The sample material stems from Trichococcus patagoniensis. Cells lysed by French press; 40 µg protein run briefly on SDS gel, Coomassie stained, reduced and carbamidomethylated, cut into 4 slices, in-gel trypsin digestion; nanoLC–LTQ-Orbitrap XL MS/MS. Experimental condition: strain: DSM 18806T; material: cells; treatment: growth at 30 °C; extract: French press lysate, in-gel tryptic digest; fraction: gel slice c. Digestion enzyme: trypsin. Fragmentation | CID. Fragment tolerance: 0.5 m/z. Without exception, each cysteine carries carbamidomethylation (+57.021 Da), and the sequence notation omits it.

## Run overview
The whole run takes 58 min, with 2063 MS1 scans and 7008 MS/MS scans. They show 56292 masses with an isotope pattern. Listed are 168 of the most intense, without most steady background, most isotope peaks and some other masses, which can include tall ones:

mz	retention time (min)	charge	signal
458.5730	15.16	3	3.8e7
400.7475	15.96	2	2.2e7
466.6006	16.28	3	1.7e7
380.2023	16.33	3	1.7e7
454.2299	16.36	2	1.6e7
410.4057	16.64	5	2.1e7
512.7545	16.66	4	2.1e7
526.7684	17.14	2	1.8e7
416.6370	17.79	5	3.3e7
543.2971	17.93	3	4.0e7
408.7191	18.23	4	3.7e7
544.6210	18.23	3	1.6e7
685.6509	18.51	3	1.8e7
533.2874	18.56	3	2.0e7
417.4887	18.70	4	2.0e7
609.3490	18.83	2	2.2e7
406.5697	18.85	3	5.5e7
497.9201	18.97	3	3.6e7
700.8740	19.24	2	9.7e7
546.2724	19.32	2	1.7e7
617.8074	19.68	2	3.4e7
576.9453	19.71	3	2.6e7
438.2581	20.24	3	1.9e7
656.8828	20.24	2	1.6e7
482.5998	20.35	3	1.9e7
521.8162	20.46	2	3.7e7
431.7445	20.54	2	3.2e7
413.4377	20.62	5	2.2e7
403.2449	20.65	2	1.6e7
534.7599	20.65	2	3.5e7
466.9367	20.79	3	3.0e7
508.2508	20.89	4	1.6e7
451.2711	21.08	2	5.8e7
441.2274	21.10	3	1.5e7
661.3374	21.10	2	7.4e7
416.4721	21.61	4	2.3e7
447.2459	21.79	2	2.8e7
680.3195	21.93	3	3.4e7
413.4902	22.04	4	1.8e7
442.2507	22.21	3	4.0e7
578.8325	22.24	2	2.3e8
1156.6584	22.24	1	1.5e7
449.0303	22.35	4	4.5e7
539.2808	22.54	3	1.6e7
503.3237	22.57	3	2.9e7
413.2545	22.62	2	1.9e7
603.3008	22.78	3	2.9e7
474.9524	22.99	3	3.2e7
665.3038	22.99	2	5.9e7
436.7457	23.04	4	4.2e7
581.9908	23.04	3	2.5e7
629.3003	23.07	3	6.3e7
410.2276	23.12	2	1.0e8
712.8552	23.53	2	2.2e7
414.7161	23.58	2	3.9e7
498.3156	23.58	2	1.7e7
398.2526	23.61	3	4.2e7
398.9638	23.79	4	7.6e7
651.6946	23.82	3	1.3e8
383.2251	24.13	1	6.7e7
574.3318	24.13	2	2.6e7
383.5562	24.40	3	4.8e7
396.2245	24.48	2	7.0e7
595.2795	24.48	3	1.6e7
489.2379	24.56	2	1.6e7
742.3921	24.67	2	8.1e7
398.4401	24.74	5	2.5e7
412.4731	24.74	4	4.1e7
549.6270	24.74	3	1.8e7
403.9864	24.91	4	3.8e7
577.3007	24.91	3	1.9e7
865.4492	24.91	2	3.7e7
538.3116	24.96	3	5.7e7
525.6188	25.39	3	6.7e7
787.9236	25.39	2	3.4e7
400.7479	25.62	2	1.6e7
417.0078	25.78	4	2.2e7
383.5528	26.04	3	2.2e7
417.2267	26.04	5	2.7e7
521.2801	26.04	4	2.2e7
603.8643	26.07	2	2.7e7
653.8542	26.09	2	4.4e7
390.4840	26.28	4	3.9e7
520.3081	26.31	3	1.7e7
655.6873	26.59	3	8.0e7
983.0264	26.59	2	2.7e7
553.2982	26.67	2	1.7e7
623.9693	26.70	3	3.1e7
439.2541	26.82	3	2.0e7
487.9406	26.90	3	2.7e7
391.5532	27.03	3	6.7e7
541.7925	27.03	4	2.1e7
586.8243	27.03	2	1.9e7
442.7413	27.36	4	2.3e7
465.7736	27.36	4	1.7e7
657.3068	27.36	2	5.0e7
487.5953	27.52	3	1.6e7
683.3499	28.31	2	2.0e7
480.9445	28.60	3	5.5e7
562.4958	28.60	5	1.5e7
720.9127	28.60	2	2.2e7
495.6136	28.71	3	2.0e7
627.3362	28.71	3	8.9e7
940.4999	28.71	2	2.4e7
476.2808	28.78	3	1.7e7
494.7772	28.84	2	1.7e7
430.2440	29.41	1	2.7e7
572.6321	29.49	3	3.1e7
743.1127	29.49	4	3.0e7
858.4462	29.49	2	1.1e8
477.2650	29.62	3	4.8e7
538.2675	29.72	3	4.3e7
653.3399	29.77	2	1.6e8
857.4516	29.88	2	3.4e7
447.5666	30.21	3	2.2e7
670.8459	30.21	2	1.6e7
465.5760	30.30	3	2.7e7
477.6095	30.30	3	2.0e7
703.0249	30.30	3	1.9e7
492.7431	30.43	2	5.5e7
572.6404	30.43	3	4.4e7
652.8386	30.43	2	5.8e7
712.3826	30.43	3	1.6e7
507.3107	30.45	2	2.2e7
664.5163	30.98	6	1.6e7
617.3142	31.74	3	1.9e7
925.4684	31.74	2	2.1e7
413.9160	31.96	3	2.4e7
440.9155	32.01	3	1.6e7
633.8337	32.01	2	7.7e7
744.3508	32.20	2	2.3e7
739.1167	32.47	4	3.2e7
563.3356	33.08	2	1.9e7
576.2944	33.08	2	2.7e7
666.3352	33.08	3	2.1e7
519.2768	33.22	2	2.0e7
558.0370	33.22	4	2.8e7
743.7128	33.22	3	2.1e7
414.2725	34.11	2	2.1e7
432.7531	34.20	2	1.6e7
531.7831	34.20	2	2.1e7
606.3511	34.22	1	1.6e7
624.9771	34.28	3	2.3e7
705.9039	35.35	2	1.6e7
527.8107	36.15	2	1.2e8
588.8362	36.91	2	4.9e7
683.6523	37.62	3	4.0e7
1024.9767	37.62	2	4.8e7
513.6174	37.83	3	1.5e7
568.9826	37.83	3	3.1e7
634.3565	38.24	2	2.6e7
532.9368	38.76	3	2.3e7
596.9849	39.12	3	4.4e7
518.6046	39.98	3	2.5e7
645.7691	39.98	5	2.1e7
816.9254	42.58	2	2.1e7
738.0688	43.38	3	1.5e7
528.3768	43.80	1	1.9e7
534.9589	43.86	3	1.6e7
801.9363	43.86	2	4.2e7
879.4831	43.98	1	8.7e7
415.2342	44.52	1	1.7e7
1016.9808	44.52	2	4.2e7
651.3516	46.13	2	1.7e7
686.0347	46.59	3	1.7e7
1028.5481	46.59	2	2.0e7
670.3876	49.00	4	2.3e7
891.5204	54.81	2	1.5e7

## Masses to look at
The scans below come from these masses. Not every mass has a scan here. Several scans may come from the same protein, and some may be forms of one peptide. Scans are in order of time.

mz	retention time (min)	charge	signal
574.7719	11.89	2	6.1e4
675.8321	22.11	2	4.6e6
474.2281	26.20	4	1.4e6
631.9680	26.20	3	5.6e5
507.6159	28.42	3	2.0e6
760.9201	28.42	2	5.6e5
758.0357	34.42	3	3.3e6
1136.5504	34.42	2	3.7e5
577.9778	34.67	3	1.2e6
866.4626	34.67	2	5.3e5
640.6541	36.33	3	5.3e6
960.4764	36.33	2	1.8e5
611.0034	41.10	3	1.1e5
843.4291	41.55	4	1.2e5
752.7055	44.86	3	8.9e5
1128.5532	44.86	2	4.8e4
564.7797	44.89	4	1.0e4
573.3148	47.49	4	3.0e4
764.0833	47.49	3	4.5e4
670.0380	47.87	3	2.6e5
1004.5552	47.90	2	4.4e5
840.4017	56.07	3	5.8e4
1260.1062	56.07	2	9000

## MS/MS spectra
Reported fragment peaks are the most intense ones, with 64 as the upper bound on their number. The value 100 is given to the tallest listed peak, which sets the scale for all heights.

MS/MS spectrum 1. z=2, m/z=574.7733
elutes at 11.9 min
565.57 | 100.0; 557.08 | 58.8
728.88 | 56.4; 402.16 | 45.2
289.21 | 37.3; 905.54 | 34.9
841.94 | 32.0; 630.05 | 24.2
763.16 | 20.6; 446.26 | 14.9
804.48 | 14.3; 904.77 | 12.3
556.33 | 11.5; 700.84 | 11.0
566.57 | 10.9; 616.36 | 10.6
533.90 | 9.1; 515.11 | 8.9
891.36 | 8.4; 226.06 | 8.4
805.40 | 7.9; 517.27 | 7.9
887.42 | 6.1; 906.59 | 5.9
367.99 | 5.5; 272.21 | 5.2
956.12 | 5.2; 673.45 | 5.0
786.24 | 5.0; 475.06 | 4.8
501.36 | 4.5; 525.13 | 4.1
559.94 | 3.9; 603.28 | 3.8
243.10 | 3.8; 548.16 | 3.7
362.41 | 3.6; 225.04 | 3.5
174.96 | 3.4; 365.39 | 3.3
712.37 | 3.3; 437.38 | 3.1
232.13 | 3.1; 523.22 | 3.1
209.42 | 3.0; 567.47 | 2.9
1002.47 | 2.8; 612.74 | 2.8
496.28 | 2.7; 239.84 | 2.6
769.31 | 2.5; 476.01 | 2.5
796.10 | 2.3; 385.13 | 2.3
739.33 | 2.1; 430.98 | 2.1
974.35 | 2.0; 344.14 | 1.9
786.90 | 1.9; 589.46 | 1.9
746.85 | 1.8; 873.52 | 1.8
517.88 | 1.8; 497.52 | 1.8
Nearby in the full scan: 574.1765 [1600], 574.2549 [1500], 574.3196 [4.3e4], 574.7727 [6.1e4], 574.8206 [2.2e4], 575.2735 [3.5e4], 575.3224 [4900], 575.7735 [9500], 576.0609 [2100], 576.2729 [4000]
What each peak is: 174.96 (y1), 289.21 (y2), 402.16 (y3), 616.36 (y5), 763.16 (y6), 891.36 (y7), 446.26 (y7++), 974.35 (b8), 272.21 (y2-NH3), 385.13 (y3-NH3), 1002.47 (y8-NH3), 367.99 (b3-H2O), 515.11 (b4-H2O), 630.05 (b5-H2O), 565.57 (precursor-H2O++)
Potential peptides:
1. EQQM(+15.99)DVINR - 99%

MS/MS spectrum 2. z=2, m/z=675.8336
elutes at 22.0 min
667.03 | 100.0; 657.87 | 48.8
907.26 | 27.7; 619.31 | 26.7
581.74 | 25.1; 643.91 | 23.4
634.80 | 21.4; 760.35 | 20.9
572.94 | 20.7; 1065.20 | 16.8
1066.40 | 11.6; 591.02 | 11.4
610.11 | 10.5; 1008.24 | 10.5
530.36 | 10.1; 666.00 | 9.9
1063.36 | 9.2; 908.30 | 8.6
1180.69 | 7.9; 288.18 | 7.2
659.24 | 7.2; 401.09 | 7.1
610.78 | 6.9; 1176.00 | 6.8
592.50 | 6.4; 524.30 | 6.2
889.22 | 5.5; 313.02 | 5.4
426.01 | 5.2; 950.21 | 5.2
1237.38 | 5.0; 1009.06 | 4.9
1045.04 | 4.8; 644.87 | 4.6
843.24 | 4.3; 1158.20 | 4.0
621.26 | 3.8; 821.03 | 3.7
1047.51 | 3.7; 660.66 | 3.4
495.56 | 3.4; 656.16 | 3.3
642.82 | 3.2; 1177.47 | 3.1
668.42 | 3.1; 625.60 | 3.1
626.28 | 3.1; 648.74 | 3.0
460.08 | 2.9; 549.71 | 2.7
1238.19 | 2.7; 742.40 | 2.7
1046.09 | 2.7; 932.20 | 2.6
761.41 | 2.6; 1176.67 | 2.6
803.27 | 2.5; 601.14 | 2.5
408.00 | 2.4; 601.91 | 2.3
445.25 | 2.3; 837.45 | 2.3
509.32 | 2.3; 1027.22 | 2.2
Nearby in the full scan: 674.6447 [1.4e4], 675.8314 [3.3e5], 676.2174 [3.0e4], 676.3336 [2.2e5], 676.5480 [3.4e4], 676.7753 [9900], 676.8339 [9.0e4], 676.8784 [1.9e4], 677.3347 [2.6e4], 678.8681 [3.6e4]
What each peak is: 288.18 (y2), 401.09 (y3), 530.36 (y4), 659.24 (y5), 760.35 (y6), 907.26 (y7), 1008.24 (y8), 1065.20 (y9), 1237.38 (y11), 619.31 (y11++), 591.02 (b6), 950.21 (b9), 1063.36 (b10), 742.40 (y6-H2O), 1047.51 (y9-H2O), 581.74 (y10-H2O++), 610.11 (y11-H2O++), 426.01 (b5-H2O), 572.94 (b6-H2O), 803.27 (b8-H2O), 932.20 (b9-H2O), 667.03 (precursor-H2O++), 761.41 (y6 M+1), 908.30 (y7 M+1), 1009.06 (y8 M+1), 1238.19 (y11 M+1)
Potential peptides:
1. IGDGTM(+15.99)TEEIIR - 99%

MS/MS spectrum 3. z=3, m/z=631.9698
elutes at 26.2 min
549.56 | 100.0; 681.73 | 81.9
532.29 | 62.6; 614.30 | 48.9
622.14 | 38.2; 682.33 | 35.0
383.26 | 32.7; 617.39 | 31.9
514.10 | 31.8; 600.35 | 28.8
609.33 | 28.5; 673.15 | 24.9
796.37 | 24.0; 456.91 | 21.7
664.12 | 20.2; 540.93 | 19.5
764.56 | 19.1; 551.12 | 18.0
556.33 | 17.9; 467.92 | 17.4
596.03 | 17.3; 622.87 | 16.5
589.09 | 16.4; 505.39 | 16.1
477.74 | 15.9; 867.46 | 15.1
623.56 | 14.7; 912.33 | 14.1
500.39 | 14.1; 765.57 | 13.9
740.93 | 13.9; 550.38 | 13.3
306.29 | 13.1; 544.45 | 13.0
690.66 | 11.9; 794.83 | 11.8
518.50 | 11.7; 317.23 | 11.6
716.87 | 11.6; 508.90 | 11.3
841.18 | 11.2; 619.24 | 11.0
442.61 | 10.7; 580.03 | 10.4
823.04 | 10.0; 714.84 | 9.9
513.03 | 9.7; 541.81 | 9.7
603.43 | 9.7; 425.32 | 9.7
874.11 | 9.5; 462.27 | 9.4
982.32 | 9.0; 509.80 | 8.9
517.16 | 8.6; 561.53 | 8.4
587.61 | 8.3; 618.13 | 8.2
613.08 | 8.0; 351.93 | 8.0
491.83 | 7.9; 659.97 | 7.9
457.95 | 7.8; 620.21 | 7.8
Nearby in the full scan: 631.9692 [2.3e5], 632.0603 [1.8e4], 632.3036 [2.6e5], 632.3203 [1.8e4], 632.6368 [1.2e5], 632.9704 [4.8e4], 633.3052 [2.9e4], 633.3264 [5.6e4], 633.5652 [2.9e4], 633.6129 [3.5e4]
What each peak is: 306.29 (y2), 532.29 (y4), 796.37 (y6), 867.46 (y7), 982.32 (y8), 491.83 (y8++), 764.56 (y13++), 609.33 (b5), 383.26 (b7++), 456.91 (b8++), 514.10 (b9++), 549.56 (b10++), 681.73 (b12++), 794.83 (b14++)
Potential peptides:
1. KTHNQGVFDAYTPEMR - 99%

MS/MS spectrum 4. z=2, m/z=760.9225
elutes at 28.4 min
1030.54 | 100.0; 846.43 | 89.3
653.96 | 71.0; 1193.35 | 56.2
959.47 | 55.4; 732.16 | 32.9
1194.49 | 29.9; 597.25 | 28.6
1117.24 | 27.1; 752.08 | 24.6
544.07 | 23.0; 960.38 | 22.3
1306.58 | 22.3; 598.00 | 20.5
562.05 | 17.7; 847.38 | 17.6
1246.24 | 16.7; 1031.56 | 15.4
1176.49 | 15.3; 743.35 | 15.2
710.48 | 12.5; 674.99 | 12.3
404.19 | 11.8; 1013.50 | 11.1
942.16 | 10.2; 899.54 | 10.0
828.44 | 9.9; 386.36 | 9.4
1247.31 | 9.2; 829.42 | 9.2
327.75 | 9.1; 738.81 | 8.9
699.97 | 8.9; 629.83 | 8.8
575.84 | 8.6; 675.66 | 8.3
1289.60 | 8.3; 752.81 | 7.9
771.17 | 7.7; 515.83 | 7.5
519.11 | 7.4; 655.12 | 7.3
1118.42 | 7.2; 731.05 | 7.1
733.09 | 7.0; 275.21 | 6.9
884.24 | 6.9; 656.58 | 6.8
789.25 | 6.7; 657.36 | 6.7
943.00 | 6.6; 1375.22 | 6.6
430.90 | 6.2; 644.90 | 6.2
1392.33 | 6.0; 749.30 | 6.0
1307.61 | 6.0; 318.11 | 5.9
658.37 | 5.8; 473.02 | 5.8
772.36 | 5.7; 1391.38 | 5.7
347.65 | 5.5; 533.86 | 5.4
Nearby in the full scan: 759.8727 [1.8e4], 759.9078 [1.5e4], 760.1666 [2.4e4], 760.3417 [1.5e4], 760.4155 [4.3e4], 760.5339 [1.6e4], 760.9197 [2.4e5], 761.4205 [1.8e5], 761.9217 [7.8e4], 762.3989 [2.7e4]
What each peak is: 275.21 (y2), 404.19 (y3), 519.11 (y4), 732.16 (y7), 959.47 (y9), 1030.54 (y10), 515.83 (y10++), 1193.35 (y11), 597.25 (y11++), 1306.58 (y12), 653.96 (y12++), 710.48 (y13++), 562.05 (b5), 789.25 (b7), 1117.24 (b11), 1246.24 (b12), 473.02 (b4-H2O), 544.07 (b5-H2O), 771.17 (b7-H2O), 674.99 (y6 or b6), 846.43 (y8 or b8), 733.09 (y7 M+1), 960.38 (y9 M+1), 1031.56 (y10 M+1), 1118.42 (b11 M+1), 1194.49 (y11 M+1), 1247.31 (b12 M+1), 1307.61 (y12 M+1)
Potential peptides:
1. TLLYAINGGVDEKK - 99%

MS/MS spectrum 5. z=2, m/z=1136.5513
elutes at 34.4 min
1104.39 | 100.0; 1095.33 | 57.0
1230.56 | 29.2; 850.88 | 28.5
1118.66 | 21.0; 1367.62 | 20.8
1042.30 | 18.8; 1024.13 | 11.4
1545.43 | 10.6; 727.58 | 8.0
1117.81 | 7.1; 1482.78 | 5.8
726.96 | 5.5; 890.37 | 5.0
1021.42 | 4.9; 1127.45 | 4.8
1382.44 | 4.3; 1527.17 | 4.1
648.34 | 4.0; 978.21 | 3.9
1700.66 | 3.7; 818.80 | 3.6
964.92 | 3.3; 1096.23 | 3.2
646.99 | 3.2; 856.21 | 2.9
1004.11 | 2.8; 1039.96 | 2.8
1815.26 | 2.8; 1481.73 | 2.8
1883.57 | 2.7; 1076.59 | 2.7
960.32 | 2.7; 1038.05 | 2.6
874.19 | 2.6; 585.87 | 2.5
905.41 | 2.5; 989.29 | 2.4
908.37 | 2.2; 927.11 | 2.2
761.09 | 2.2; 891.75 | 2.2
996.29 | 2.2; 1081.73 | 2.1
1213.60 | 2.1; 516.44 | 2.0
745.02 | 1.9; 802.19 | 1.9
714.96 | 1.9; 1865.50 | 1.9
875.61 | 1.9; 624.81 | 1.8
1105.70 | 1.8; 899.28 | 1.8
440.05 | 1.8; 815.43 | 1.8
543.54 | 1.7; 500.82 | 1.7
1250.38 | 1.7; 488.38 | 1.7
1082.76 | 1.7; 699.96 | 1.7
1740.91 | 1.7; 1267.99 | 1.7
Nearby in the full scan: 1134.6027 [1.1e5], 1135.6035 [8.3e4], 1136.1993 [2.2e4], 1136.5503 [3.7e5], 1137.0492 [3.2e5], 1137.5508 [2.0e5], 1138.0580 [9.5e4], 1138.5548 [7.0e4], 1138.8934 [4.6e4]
What each peak is: 890.37 (y7), 1230.56 (y10), 1367.62 (y11), 1700.66 (y14), 850.88 (y14++), 908.37 (y15++), 964.92 (y16++), 1021.42 (y17++), 905.41 (b8), 1042.30 (b9), 1382.44 (b12), 1545.43 (b13), 1883.57 (b16), 1213.60 (y10-NH3), 1250.38 (b11-H2O), 1127.45 (precursor-H2O++)
Potential peptides:
1. ETLLDAM(+15.99)DHPENYPQLTIR - 99%

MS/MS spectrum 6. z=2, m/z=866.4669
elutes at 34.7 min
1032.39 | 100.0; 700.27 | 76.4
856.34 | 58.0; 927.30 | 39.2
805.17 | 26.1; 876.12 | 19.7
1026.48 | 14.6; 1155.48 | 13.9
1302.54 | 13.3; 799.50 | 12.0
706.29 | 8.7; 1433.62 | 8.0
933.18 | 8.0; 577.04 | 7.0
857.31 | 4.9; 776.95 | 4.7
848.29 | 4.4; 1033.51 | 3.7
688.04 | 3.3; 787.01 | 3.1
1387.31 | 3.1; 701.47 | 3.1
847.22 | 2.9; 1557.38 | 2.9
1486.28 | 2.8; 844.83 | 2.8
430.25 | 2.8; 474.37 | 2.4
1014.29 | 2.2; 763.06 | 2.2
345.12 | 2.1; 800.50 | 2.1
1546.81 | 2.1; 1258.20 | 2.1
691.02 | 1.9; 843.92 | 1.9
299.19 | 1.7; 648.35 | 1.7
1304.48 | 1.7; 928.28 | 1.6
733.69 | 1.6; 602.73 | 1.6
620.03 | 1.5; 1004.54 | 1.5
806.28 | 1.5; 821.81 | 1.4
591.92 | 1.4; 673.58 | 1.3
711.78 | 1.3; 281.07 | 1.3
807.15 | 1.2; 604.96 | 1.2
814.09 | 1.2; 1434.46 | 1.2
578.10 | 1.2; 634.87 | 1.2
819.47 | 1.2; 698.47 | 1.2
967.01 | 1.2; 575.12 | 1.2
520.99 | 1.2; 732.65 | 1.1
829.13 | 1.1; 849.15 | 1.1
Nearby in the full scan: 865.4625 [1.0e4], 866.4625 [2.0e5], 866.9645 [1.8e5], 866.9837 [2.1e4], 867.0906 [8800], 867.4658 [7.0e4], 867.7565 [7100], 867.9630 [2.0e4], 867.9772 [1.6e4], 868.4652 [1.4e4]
What each peak is: 345.12 (y3), 700.27 (y6), 799.50 (y7), 856.34 (y8), 927.30 (y9), 1026.48 (y10), 1155.48 (y11), 1302.54 (y12), 1433.62 (y13), 1546.81 (y14), 430.25 (b4), 577.04 (b5), 706.29 (b6), 805.17 (b7), 876.12 (b8), 933.18 (b9), 1032.39 (b10), 1387.31 (b13), 688.04 (b6-H2O), 1014.29 (b10-H2O), 848.29 (a8), 578.10 (b5 M+1), 800.50 (y7 M+1), 806.28 (b7 M+1), 928.28 (y9 M+1), 1033.51 (b10 M+1), 1434.46 (y13 M+1)
Potential peptides:
1. GKIMFEVAGVPEEVAR - 99%

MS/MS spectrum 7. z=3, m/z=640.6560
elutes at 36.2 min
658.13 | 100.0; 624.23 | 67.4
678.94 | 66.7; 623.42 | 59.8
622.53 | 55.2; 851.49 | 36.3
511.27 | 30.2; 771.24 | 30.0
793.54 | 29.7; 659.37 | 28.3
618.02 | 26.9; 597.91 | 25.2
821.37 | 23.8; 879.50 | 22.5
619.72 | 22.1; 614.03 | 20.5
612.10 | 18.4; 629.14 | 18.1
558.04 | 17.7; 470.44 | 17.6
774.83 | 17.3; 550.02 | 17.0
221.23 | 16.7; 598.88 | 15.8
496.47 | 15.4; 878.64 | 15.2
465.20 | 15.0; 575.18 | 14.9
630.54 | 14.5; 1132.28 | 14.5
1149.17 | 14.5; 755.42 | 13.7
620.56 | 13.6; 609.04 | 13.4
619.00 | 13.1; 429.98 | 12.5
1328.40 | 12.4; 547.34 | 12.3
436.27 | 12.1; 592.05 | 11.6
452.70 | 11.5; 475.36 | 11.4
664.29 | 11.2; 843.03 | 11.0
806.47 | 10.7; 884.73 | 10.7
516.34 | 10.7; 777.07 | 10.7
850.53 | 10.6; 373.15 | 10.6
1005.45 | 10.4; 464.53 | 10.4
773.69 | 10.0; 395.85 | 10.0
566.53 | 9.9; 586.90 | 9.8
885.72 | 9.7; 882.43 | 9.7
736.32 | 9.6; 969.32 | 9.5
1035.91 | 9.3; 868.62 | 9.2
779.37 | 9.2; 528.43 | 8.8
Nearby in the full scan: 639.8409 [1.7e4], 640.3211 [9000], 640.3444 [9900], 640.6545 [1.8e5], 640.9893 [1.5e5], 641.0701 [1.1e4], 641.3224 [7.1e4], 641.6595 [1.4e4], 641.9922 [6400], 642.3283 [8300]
What each peak is: 373.15 (y3), 658.13 (y6), 771.24 (y7), 736.32 (y13++), 793.54 (y14++), 850.53 (y15++), 511.27 (b9++), 1149.17 (b10), 575.18 (b10++), 622.53 (b11-H2O++), 678.94 (b6 or y12++)
Potential peptides:
1. YGNNDDRADQIGIDLLK - 99%

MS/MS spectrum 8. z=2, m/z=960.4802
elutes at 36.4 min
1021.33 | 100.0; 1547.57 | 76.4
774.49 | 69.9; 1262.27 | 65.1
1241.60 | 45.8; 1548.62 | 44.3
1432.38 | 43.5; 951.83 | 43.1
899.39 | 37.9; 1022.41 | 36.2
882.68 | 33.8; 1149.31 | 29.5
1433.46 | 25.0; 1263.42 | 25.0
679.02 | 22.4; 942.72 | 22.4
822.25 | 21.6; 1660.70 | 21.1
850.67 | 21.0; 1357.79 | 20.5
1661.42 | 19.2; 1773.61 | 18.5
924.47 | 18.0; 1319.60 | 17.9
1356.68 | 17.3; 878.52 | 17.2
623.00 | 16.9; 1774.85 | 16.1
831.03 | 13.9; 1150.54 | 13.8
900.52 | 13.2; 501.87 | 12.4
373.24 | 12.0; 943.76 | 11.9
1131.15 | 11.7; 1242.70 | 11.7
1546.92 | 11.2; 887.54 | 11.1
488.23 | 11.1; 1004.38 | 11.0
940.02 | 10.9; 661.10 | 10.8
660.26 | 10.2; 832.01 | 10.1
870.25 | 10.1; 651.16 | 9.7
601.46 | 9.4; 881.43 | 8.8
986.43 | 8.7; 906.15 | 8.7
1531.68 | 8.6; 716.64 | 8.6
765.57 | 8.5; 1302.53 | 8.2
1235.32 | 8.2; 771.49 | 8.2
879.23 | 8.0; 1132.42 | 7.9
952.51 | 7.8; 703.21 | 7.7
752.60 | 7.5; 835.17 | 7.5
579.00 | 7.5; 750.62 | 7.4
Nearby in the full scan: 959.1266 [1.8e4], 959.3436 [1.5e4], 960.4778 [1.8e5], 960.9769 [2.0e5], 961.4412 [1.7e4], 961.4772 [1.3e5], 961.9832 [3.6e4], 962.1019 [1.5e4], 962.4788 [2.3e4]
The same neutral mass as scan 7, in a different charge state and at about the same time. Recurring here: scan 7's b10, y3, y7 and y15++.
What each peak is: 373.24 (y3), 488.23 (y4), 601.46 (y5), 771.49 (y7), 899.39 (y8), 1241.60 (y11), 1356.68 (y12), 850.67 (y15++), 679.02 (b6), 835.17 (b7), 906.15 (b8), 1021.33 (b9), 1149.31 (b10), 1262.27 (b11), 1319.60 (b12), 660.26 (b12++), 1432.38 (b13), 1547.57 (b14), 774.49 (b14++), 1660.70 (b15), 831.03 (b15++), 1773.61 (b16), 887.54 (b16++), 881.43 (y8-H2O), 661.10 (b6-H2O), 1004.38 (b9-NH3), 1132.42 (b10-NH3), 1302.53 (b12-NH3), 651.16 (a6), 951.83 (precursor-H2O++), 900.52 (y8 M+1), 1022.41 (b9 M+1), 1242.70 (y11 M+1), 1263.42 (b11 M+1), 1433.46 (b13 M+1), 1548.62 (b14 M+1)
Potential peptides:
1. YGNNDDRADQIGIDLLK - 99%

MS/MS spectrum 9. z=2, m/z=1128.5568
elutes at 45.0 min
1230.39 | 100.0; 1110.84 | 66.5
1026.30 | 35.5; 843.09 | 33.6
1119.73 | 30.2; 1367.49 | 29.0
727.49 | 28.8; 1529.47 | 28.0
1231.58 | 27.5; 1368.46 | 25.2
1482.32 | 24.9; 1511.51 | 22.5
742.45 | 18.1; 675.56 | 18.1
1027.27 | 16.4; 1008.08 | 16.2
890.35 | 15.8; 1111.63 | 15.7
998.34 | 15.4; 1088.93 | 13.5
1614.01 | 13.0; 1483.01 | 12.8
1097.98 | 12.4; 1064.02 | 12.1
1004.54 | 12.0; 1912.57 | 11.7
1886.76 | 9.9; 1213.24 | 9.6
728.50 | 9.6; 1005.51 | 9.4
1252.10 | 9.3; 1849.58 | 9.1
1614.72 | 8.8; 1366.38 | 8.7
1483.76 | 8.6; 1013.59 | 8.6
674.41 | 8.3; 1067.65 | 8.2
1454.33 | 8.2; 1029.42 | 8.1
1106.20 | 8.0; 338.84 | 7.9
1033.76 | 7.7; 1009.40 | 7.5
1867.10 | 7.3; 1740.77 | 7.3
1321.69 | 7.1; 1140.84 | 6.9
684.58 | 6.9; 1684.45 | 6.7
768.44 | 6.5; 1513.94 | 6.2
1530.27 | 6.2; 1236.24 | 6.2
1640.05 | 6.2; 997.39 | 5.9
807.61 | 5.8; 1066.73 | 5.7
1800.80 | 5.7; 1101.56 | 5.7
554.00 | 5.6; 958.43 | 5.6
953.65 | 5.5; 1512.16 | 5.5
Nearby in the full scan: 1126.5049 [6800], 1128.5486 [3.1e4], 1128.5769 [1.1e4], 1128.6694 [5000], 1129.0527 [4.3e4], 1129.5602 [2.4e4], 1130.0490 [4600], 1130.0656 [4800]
Against scan 5, the neutral mass is about 15.99 Da lighter. Shared peaks include that scan's y7, y10 and y11. Shifted by that mass, divided by the ion's charge: that scan's b9 to 1026.30, b12 to 1366.38, b13 to 1529.47, y14++ to 843.09, y17++ to 1013.59.
What each peak is: 727.49 (y6), 890.35 (y7), 1004.54 (y8), 1230.39 (y10), 1367.49 (y11), 684.58 (y11++), 807.61 (y13++), 843.09 (y14++), 1912.57 (y16), 1013.59 (y17++), 1064.02 (y18++), 1026.30 (b9), 1366.38 (b12), 1529.47 (b13), 554.00 (b5-H2O), 1511.51 (b13-H2O), 1849.58 (b16-H2O), 998.34 (a9), 1119.73 (precursor-H2O++), 728.50 (y6 M+1), 1005.51 (y8 M+1), 1027.27 (b9 M+1), 1231.58 (y10 M+1), 1368.46 (y11 M+1), 1530.27 (b13 M+1)
Potential peptides:
1. ETLLDAMDHPENYPQLTIR - 99%

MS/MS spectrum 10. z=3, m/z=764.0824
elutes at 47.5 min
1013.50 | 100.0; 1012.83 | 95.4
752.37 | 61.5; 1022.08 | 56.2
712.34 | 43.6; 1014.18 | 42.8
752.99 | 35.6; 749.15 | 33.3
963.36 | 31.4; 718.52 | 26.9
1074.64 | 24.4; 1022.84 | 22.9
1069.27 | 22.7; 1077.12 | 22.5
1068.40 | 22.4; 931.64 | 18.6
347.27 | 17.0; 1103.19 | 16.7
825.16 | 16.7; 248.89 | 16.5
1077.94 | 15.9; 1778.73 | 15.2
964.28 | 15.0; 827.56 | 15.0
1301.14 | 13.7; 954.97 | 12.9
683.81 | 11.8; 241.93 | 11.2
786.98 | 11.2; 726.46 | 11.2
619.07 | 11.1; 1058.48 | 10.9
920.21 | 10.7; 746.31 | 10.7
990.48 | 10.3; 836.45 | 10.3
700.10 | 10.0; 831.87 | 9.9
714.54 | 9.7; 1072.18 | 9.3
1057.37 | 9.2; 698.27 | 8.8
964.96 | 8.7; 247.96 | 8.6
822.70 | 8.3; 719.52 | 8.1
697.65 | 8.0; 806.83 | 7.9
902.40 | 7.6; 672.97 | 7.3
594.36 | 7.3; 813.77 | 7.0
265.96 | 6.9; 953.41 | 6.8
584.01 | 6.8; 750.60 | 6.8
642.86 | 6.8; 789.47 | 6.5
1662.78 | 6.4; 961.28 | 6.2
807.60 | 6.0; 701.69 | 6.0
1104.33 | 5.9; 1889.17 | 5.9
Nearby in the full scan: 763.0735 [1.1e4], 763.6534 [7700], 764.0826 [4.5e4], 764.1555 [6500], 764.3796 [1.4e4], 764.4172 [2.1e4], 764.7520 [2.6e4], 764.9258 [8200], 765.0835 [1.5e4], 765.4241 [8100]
What each peak is: 718.52 (y6), 1074.64 (y9), 594.36 (y10++), 806.83 (y14++), 920.21 (y16++), 963.36 (y17++), 1013.50 (y18++), 1077.12 (y19++), 265.96 (b2), 749.15 (b7), 990.48 (b9), 672.97 (b12++), 786.98 (b14++), 836.45 (b15++), 964.96 (b17++), 1022.08 (b18++), 1068.40 (y19-H2O++), 347.27 (b3-H2O), 827.56 (b15-H2O++), 719.52 (y6 M+1)
Potential peptides:
1. HQVSPEAIQIIQDLVKQDTK - 99%

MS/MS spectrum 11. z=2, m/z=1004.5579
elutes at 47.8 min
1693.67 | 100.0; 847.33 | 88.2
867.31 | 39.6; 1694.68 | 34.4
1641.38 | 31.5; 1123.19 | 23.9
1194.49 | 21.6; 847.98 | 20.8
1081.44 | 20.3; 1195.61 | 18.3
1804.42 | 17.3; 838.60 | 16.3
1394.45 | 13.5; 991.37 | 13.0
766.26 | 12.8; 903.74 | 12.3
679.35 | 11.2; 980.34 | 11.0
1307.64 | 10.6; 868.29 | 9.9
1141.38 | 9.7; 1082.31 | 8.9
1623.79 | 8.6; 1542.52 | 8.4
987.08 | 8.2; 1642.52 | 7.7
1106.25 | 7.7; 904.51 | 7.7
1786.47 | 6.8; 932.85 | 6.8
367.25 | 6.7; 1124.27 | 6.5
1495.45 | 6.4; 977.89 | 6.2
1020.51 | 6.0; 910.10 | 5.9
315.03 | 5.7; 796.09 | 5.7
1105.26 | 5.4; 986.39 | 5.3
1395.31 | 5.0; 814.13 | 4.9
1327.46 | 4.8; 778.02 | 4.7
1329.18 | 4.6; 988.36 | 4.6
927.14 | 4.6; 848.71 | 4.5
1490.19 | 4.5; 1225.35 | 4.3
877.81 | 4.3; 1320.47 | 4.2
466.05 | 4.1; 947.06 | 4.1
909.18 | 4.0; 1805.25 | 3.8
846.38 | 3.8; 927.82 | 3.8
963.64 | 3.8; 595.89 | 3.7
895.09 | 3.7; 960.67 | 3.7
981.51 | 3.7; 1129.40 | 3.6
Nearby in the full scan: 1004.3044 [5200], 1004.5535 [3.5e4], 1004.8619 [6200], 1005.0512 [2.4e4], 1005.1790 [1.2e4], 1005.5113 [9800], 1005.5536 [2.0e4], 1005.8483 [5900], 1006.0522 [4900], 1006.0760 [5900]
What each peak is: 466.05 (y4), 679.35 (y6), 766.26 (y7), 867.31 (y8), 980.34 (y9), 1081.44 (y10), 1194.49 (y11), 1307.64 (y12), 1394.45 (y13), 1693.67 (y16), 847.33 (y16++), 903.74 (y17++), 315.03 (b3), 814.13 (b8), 1141.38 (b11), 1542.52 (b15), 838.60 (y16-H2O++), 1623.79 (b16-H2O), 868.29 (y8 M+1), 981.51 (y9 M+1), 1082.31 (y10 M+1), 1195.61 (y11 M+1), 1395.31 (y13 M+1), 1694.68 (y16 M+1)
Potential peptides:
1. NSIPTTSILTITSNVVYGK - 99%

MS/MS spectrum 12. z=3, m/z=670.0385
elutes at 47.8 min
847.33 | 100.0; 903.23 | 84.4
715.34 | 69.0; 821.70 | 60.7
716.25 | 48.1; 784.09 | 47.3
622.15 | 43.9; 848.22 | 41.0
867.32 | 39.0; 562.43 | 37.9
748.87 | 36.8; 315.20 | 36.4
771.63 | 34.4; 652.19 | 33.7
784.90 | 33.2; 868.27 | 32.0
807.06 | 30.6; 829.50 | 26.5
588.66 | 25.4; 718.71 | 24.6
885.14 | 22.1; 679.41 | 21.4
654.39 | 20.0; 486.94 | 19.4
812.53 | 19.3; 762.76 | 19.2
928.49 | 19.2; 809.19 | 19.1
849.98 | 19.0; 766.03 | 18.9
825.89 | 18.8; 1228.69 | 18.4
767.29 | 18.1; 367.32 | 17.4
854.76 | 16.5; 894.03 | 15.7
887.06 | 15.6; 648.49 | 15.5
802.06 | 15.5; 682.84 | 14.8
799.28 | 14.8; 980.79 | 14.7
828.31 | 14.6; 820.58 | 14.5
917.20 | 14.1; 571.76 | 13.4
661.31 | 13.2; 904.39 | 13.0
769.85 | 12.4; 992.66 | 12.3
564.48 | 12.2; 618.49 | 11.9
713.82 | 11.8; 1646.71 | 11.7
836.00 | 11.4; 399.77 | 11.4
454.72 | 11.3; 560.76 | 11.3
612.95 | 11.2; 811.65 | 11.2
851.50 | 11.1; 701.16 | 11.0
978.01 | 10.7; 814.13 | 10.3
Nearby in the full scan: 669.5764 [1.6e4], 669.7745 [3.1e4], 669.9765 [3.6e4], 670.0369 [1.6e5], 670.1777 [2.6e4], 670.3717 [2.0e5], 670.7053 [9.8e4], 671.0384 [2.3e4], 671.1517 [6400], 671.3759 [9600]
Same neutral mass as scan 11, at another charge and at about the same time. The peaks in common include scan 11's b3, y6, y8 and y16++.
What each peak is: 367.32 (y3), 679.41 (y6), 867.32 (y8), 654.39 (y12++), 748.87 (y14++), 799.28 (y15++), 847.33 (y16++), 315.20 (b3), 571.76 (b11++), 622.15 (b12++), 821.70 (b16++), 903.23 (b17++), 661.31 (y6-H2O), 562.43 (b11-H2O++), 612.95 (b12-H2O++), 812.53 (b16-H2O++), 894.03 (b17-H2O++)
Potential peptides:
1. NSIPTTSILTITSNVVYGK - 99%

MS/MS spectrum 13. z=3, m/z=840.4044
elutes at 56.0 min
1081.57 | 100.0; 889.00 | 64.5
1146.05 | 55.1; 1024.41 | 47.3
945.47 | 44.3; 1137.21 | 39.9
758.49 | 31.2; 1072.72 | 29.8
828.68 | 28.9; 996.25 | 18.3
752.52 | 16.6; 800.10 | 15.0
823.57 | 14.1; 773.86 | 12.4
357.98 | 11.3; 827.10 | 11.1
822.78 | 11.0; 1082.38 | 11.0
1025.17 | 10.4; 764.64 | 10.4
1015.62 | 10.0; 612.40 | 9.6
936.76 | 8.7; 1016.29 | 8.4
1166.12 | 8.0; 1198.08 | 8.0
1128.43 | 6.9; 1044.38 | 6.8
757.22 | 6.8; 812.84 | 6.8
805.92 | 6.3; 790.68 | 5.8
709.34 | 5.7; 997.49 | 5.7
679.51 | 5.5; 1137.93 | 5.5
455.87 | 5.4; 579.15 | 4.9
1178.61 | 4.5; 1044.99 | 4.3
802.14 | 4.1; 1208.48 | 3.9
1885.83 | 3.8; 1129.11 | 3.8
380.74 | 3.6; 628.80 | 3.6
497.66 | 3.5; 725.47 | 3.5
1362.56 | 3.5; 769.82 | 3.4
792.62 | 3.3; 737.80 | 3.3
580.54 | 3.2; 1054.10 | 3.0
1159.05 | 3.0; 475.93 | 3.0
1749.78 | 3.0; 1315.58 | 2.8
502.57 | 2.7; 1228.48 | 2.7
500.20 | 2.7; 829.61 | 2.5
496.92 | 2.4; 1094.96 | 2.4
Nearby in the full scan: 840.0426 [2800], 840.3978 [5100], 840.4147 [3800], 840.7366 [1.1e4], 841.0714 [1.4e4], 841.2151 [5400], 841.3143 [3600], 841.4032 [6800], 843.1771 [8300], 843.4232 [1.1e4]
What each peak is: 709.34 (y12++), 773.86 (y13++), 889.00 (y15++), 945.47 (y16++), 996.25 (y17++), 1024.41 (y18++), 1081.57 (y19++), 1146.05 (y20++), 764.64 (y20+++), 802.14 (y21+++), 357.98 (b3), 822.78 (b15++), 936.76 (y16-H2O++), 1015.62 (y18-H2O++), 1137.21 (y20-H2O++), 612.40 (b6-H2O), 725.47 (b7-H2O), 628.80 (b12-H2O++), 758.49 (y20-H2O+++ or y6-H2O)
Potential peptides:
1. DLENGTLTEETAQEIVDHFVMK - 90%

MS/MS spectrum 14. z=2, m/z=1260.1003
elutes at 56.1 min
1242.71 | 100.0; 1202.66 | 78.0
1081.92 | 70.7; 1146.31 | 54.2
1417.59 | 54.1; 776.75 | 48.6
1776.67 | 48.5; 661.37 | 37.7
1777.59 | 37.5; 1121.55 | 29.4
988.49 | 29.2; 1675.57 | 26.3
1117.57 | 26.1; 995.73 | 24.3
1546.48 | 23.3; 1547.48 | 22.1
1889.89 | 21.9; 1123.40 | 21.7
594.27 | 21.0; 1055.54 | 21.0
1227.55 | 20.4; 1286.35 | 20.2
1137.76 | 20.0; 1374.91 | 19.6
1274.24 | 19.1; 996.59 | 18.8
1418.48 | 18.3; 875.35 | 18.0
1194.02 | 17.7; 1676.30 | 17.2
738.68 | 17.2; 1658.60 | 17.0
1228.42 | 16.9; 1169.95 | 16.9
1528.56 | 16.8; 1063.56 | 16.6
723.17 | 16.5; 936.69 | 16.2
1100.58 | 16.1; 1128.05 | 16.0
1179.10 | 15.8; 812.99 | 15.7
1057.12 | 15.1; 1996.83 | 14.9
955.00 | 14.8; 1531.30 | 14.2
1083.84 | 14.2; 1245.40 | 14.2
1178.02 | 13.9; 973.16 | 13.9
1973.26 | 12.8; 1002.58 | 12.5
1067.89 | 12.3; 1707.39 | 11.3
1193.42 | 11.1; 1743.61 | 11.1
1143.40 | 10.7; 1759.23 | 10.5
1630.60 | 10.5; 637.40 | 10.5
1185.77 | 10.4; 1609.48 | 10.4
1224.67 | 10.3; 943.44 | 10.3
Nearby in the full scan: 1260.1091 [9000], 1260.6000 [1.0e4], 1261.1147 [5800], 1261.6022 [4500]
What each peak is: 661.37 (y5), 875.35 (y7), 988.49 (y8), 1117.57 (y9), 1245.40 (y10), 1417.59 (y12), 1546.48 (y13), 1675.57 (y14), 1776.67 (y15), 1889.89 (y16), 1081.92 (y19++), 1146.31 (y20++), 1202.66 (y21++), 973.16 (b9), 1743.61 (b16), 1121.55 (b20++), 1227.55 (y10-H2O), 1658.60 (y14-NH3), 1228.42 (y10-H2O M+1), 1418.48 (y12 M+1), 1547.48 (y13 M+1), 1777.59 (y15 M+1)
Potential peptides:
1. DLENGTLTEETAQEIVDHFVMK - 99%

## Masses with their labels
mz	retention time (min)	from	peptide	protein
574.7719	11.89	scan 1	EQQM(+15.99)DVINR	Formate acetyltransferase (A0A2T5IKY9)
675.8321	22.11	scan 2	IGDGTM(+15.99)TEEIIR	Formate acetyltransferase (A0A2T5IKY9)
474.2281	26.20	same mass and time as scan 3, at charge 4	KTHNQGVFDAYTPEMR	Formate acetyltransferase (A0A2T5IKY9)
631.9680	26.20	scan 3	KTHNQGVFDAYTPEMR	Formate acetyltransferase (A0A2T5IKY9)
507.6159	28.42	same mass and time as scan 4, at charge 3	TLLYAINGGVDEKK	Formate acetyltransferase (A0A2T5IKY9)
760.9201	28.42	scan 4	TLLYAINGGVDEKK	Formate acetyltransferase (A0A2T5IKY9)
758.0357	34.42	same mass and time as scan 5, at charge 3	ETLLDAM(+15.99)DHPENYPQLTIR	Formate acetyltransferase (A0A2T5IKY9)
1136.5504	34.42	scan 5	ETLLDAM(+15.99)DHPENYPQLTIR	Formate acetyltransferase (A0A2T5IKY9)
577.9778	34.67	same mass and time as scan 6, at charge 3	GKIMFEVAGVPEEVAR	rplP
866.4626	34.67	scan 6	GKIMFEVAGVPEEVAR	rplP
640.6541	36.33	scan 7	YGNNDDRADQIGIDLLK	Formate acetyltransferase (A0A2T5IKY9)
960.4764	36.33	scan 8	YGNNDDRADQIGIDLLK	Formate acetyltransferase (A0A2T5IKY9)
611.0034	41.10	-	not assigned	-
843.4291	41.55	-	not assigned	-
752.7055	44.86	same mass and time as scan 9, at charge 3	ETLLDAMDHPENYPQLTIR	Formate acetyltransferase (A0A2T5IKY9)
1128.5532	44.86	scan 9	ETLLDAMDHPENYPQLTIR	Formate acetyltransferase (A0A2T5IKY9)
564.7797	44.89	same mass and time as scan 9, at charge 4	ETLLDAMDHPENYPQLTIR	Formate acetyltransferase (A0A2T5IKY9)
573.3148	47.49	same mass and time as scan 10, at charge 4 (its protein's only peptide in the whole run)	HQVSPEAIQIIQDLVKQDTK	Cof subfamily protein (Haloacid dehalogenase superfamily)/HAD superfamily hydrolase (TIGR01484 family) (A0A2T5IIY2) (rests on one peptide)
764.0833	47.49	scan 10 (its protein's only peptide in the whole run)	HQVSPEAIQIIQDLVKQDTK	Cof subfamily protein (Haloacid dehalogenase superfamily)/HAD superfamily hydrolase (TIGR01484 family) (A0A2T5IIY2) (rests on one peptide)
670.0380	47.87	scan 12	NSIPTTSILTITSNVVYGK	Formate acetyltransferase (A0A2T5IKY9)
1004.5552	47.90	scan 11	NSIPTTSILTITSNVVYGK	Formate acetyltransferase (A0A2T5IKY9)
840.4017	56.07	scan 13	DLENGTLTEETAQEIVDHFVMK	Formate acetyltransferase (A0A2T5IKY9)
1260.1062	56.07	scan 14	DLENGTLTEETAQEIVDHFVMK	Formate acetyltransferase (A0A2T5IKY9)

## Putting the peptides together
- Scans 1, 2, 3, 4, 5, 7, 8, 9, 11, 12, 13 and 14: 8 peptides of Formate acetyltransferase (C8U37_10827, A0A2T5IKY9). These scans cover residues 135-150, 196-207, 279-300, 429-442, 554-570, 584-602, 696-714 and 728-736 of its 742 residues.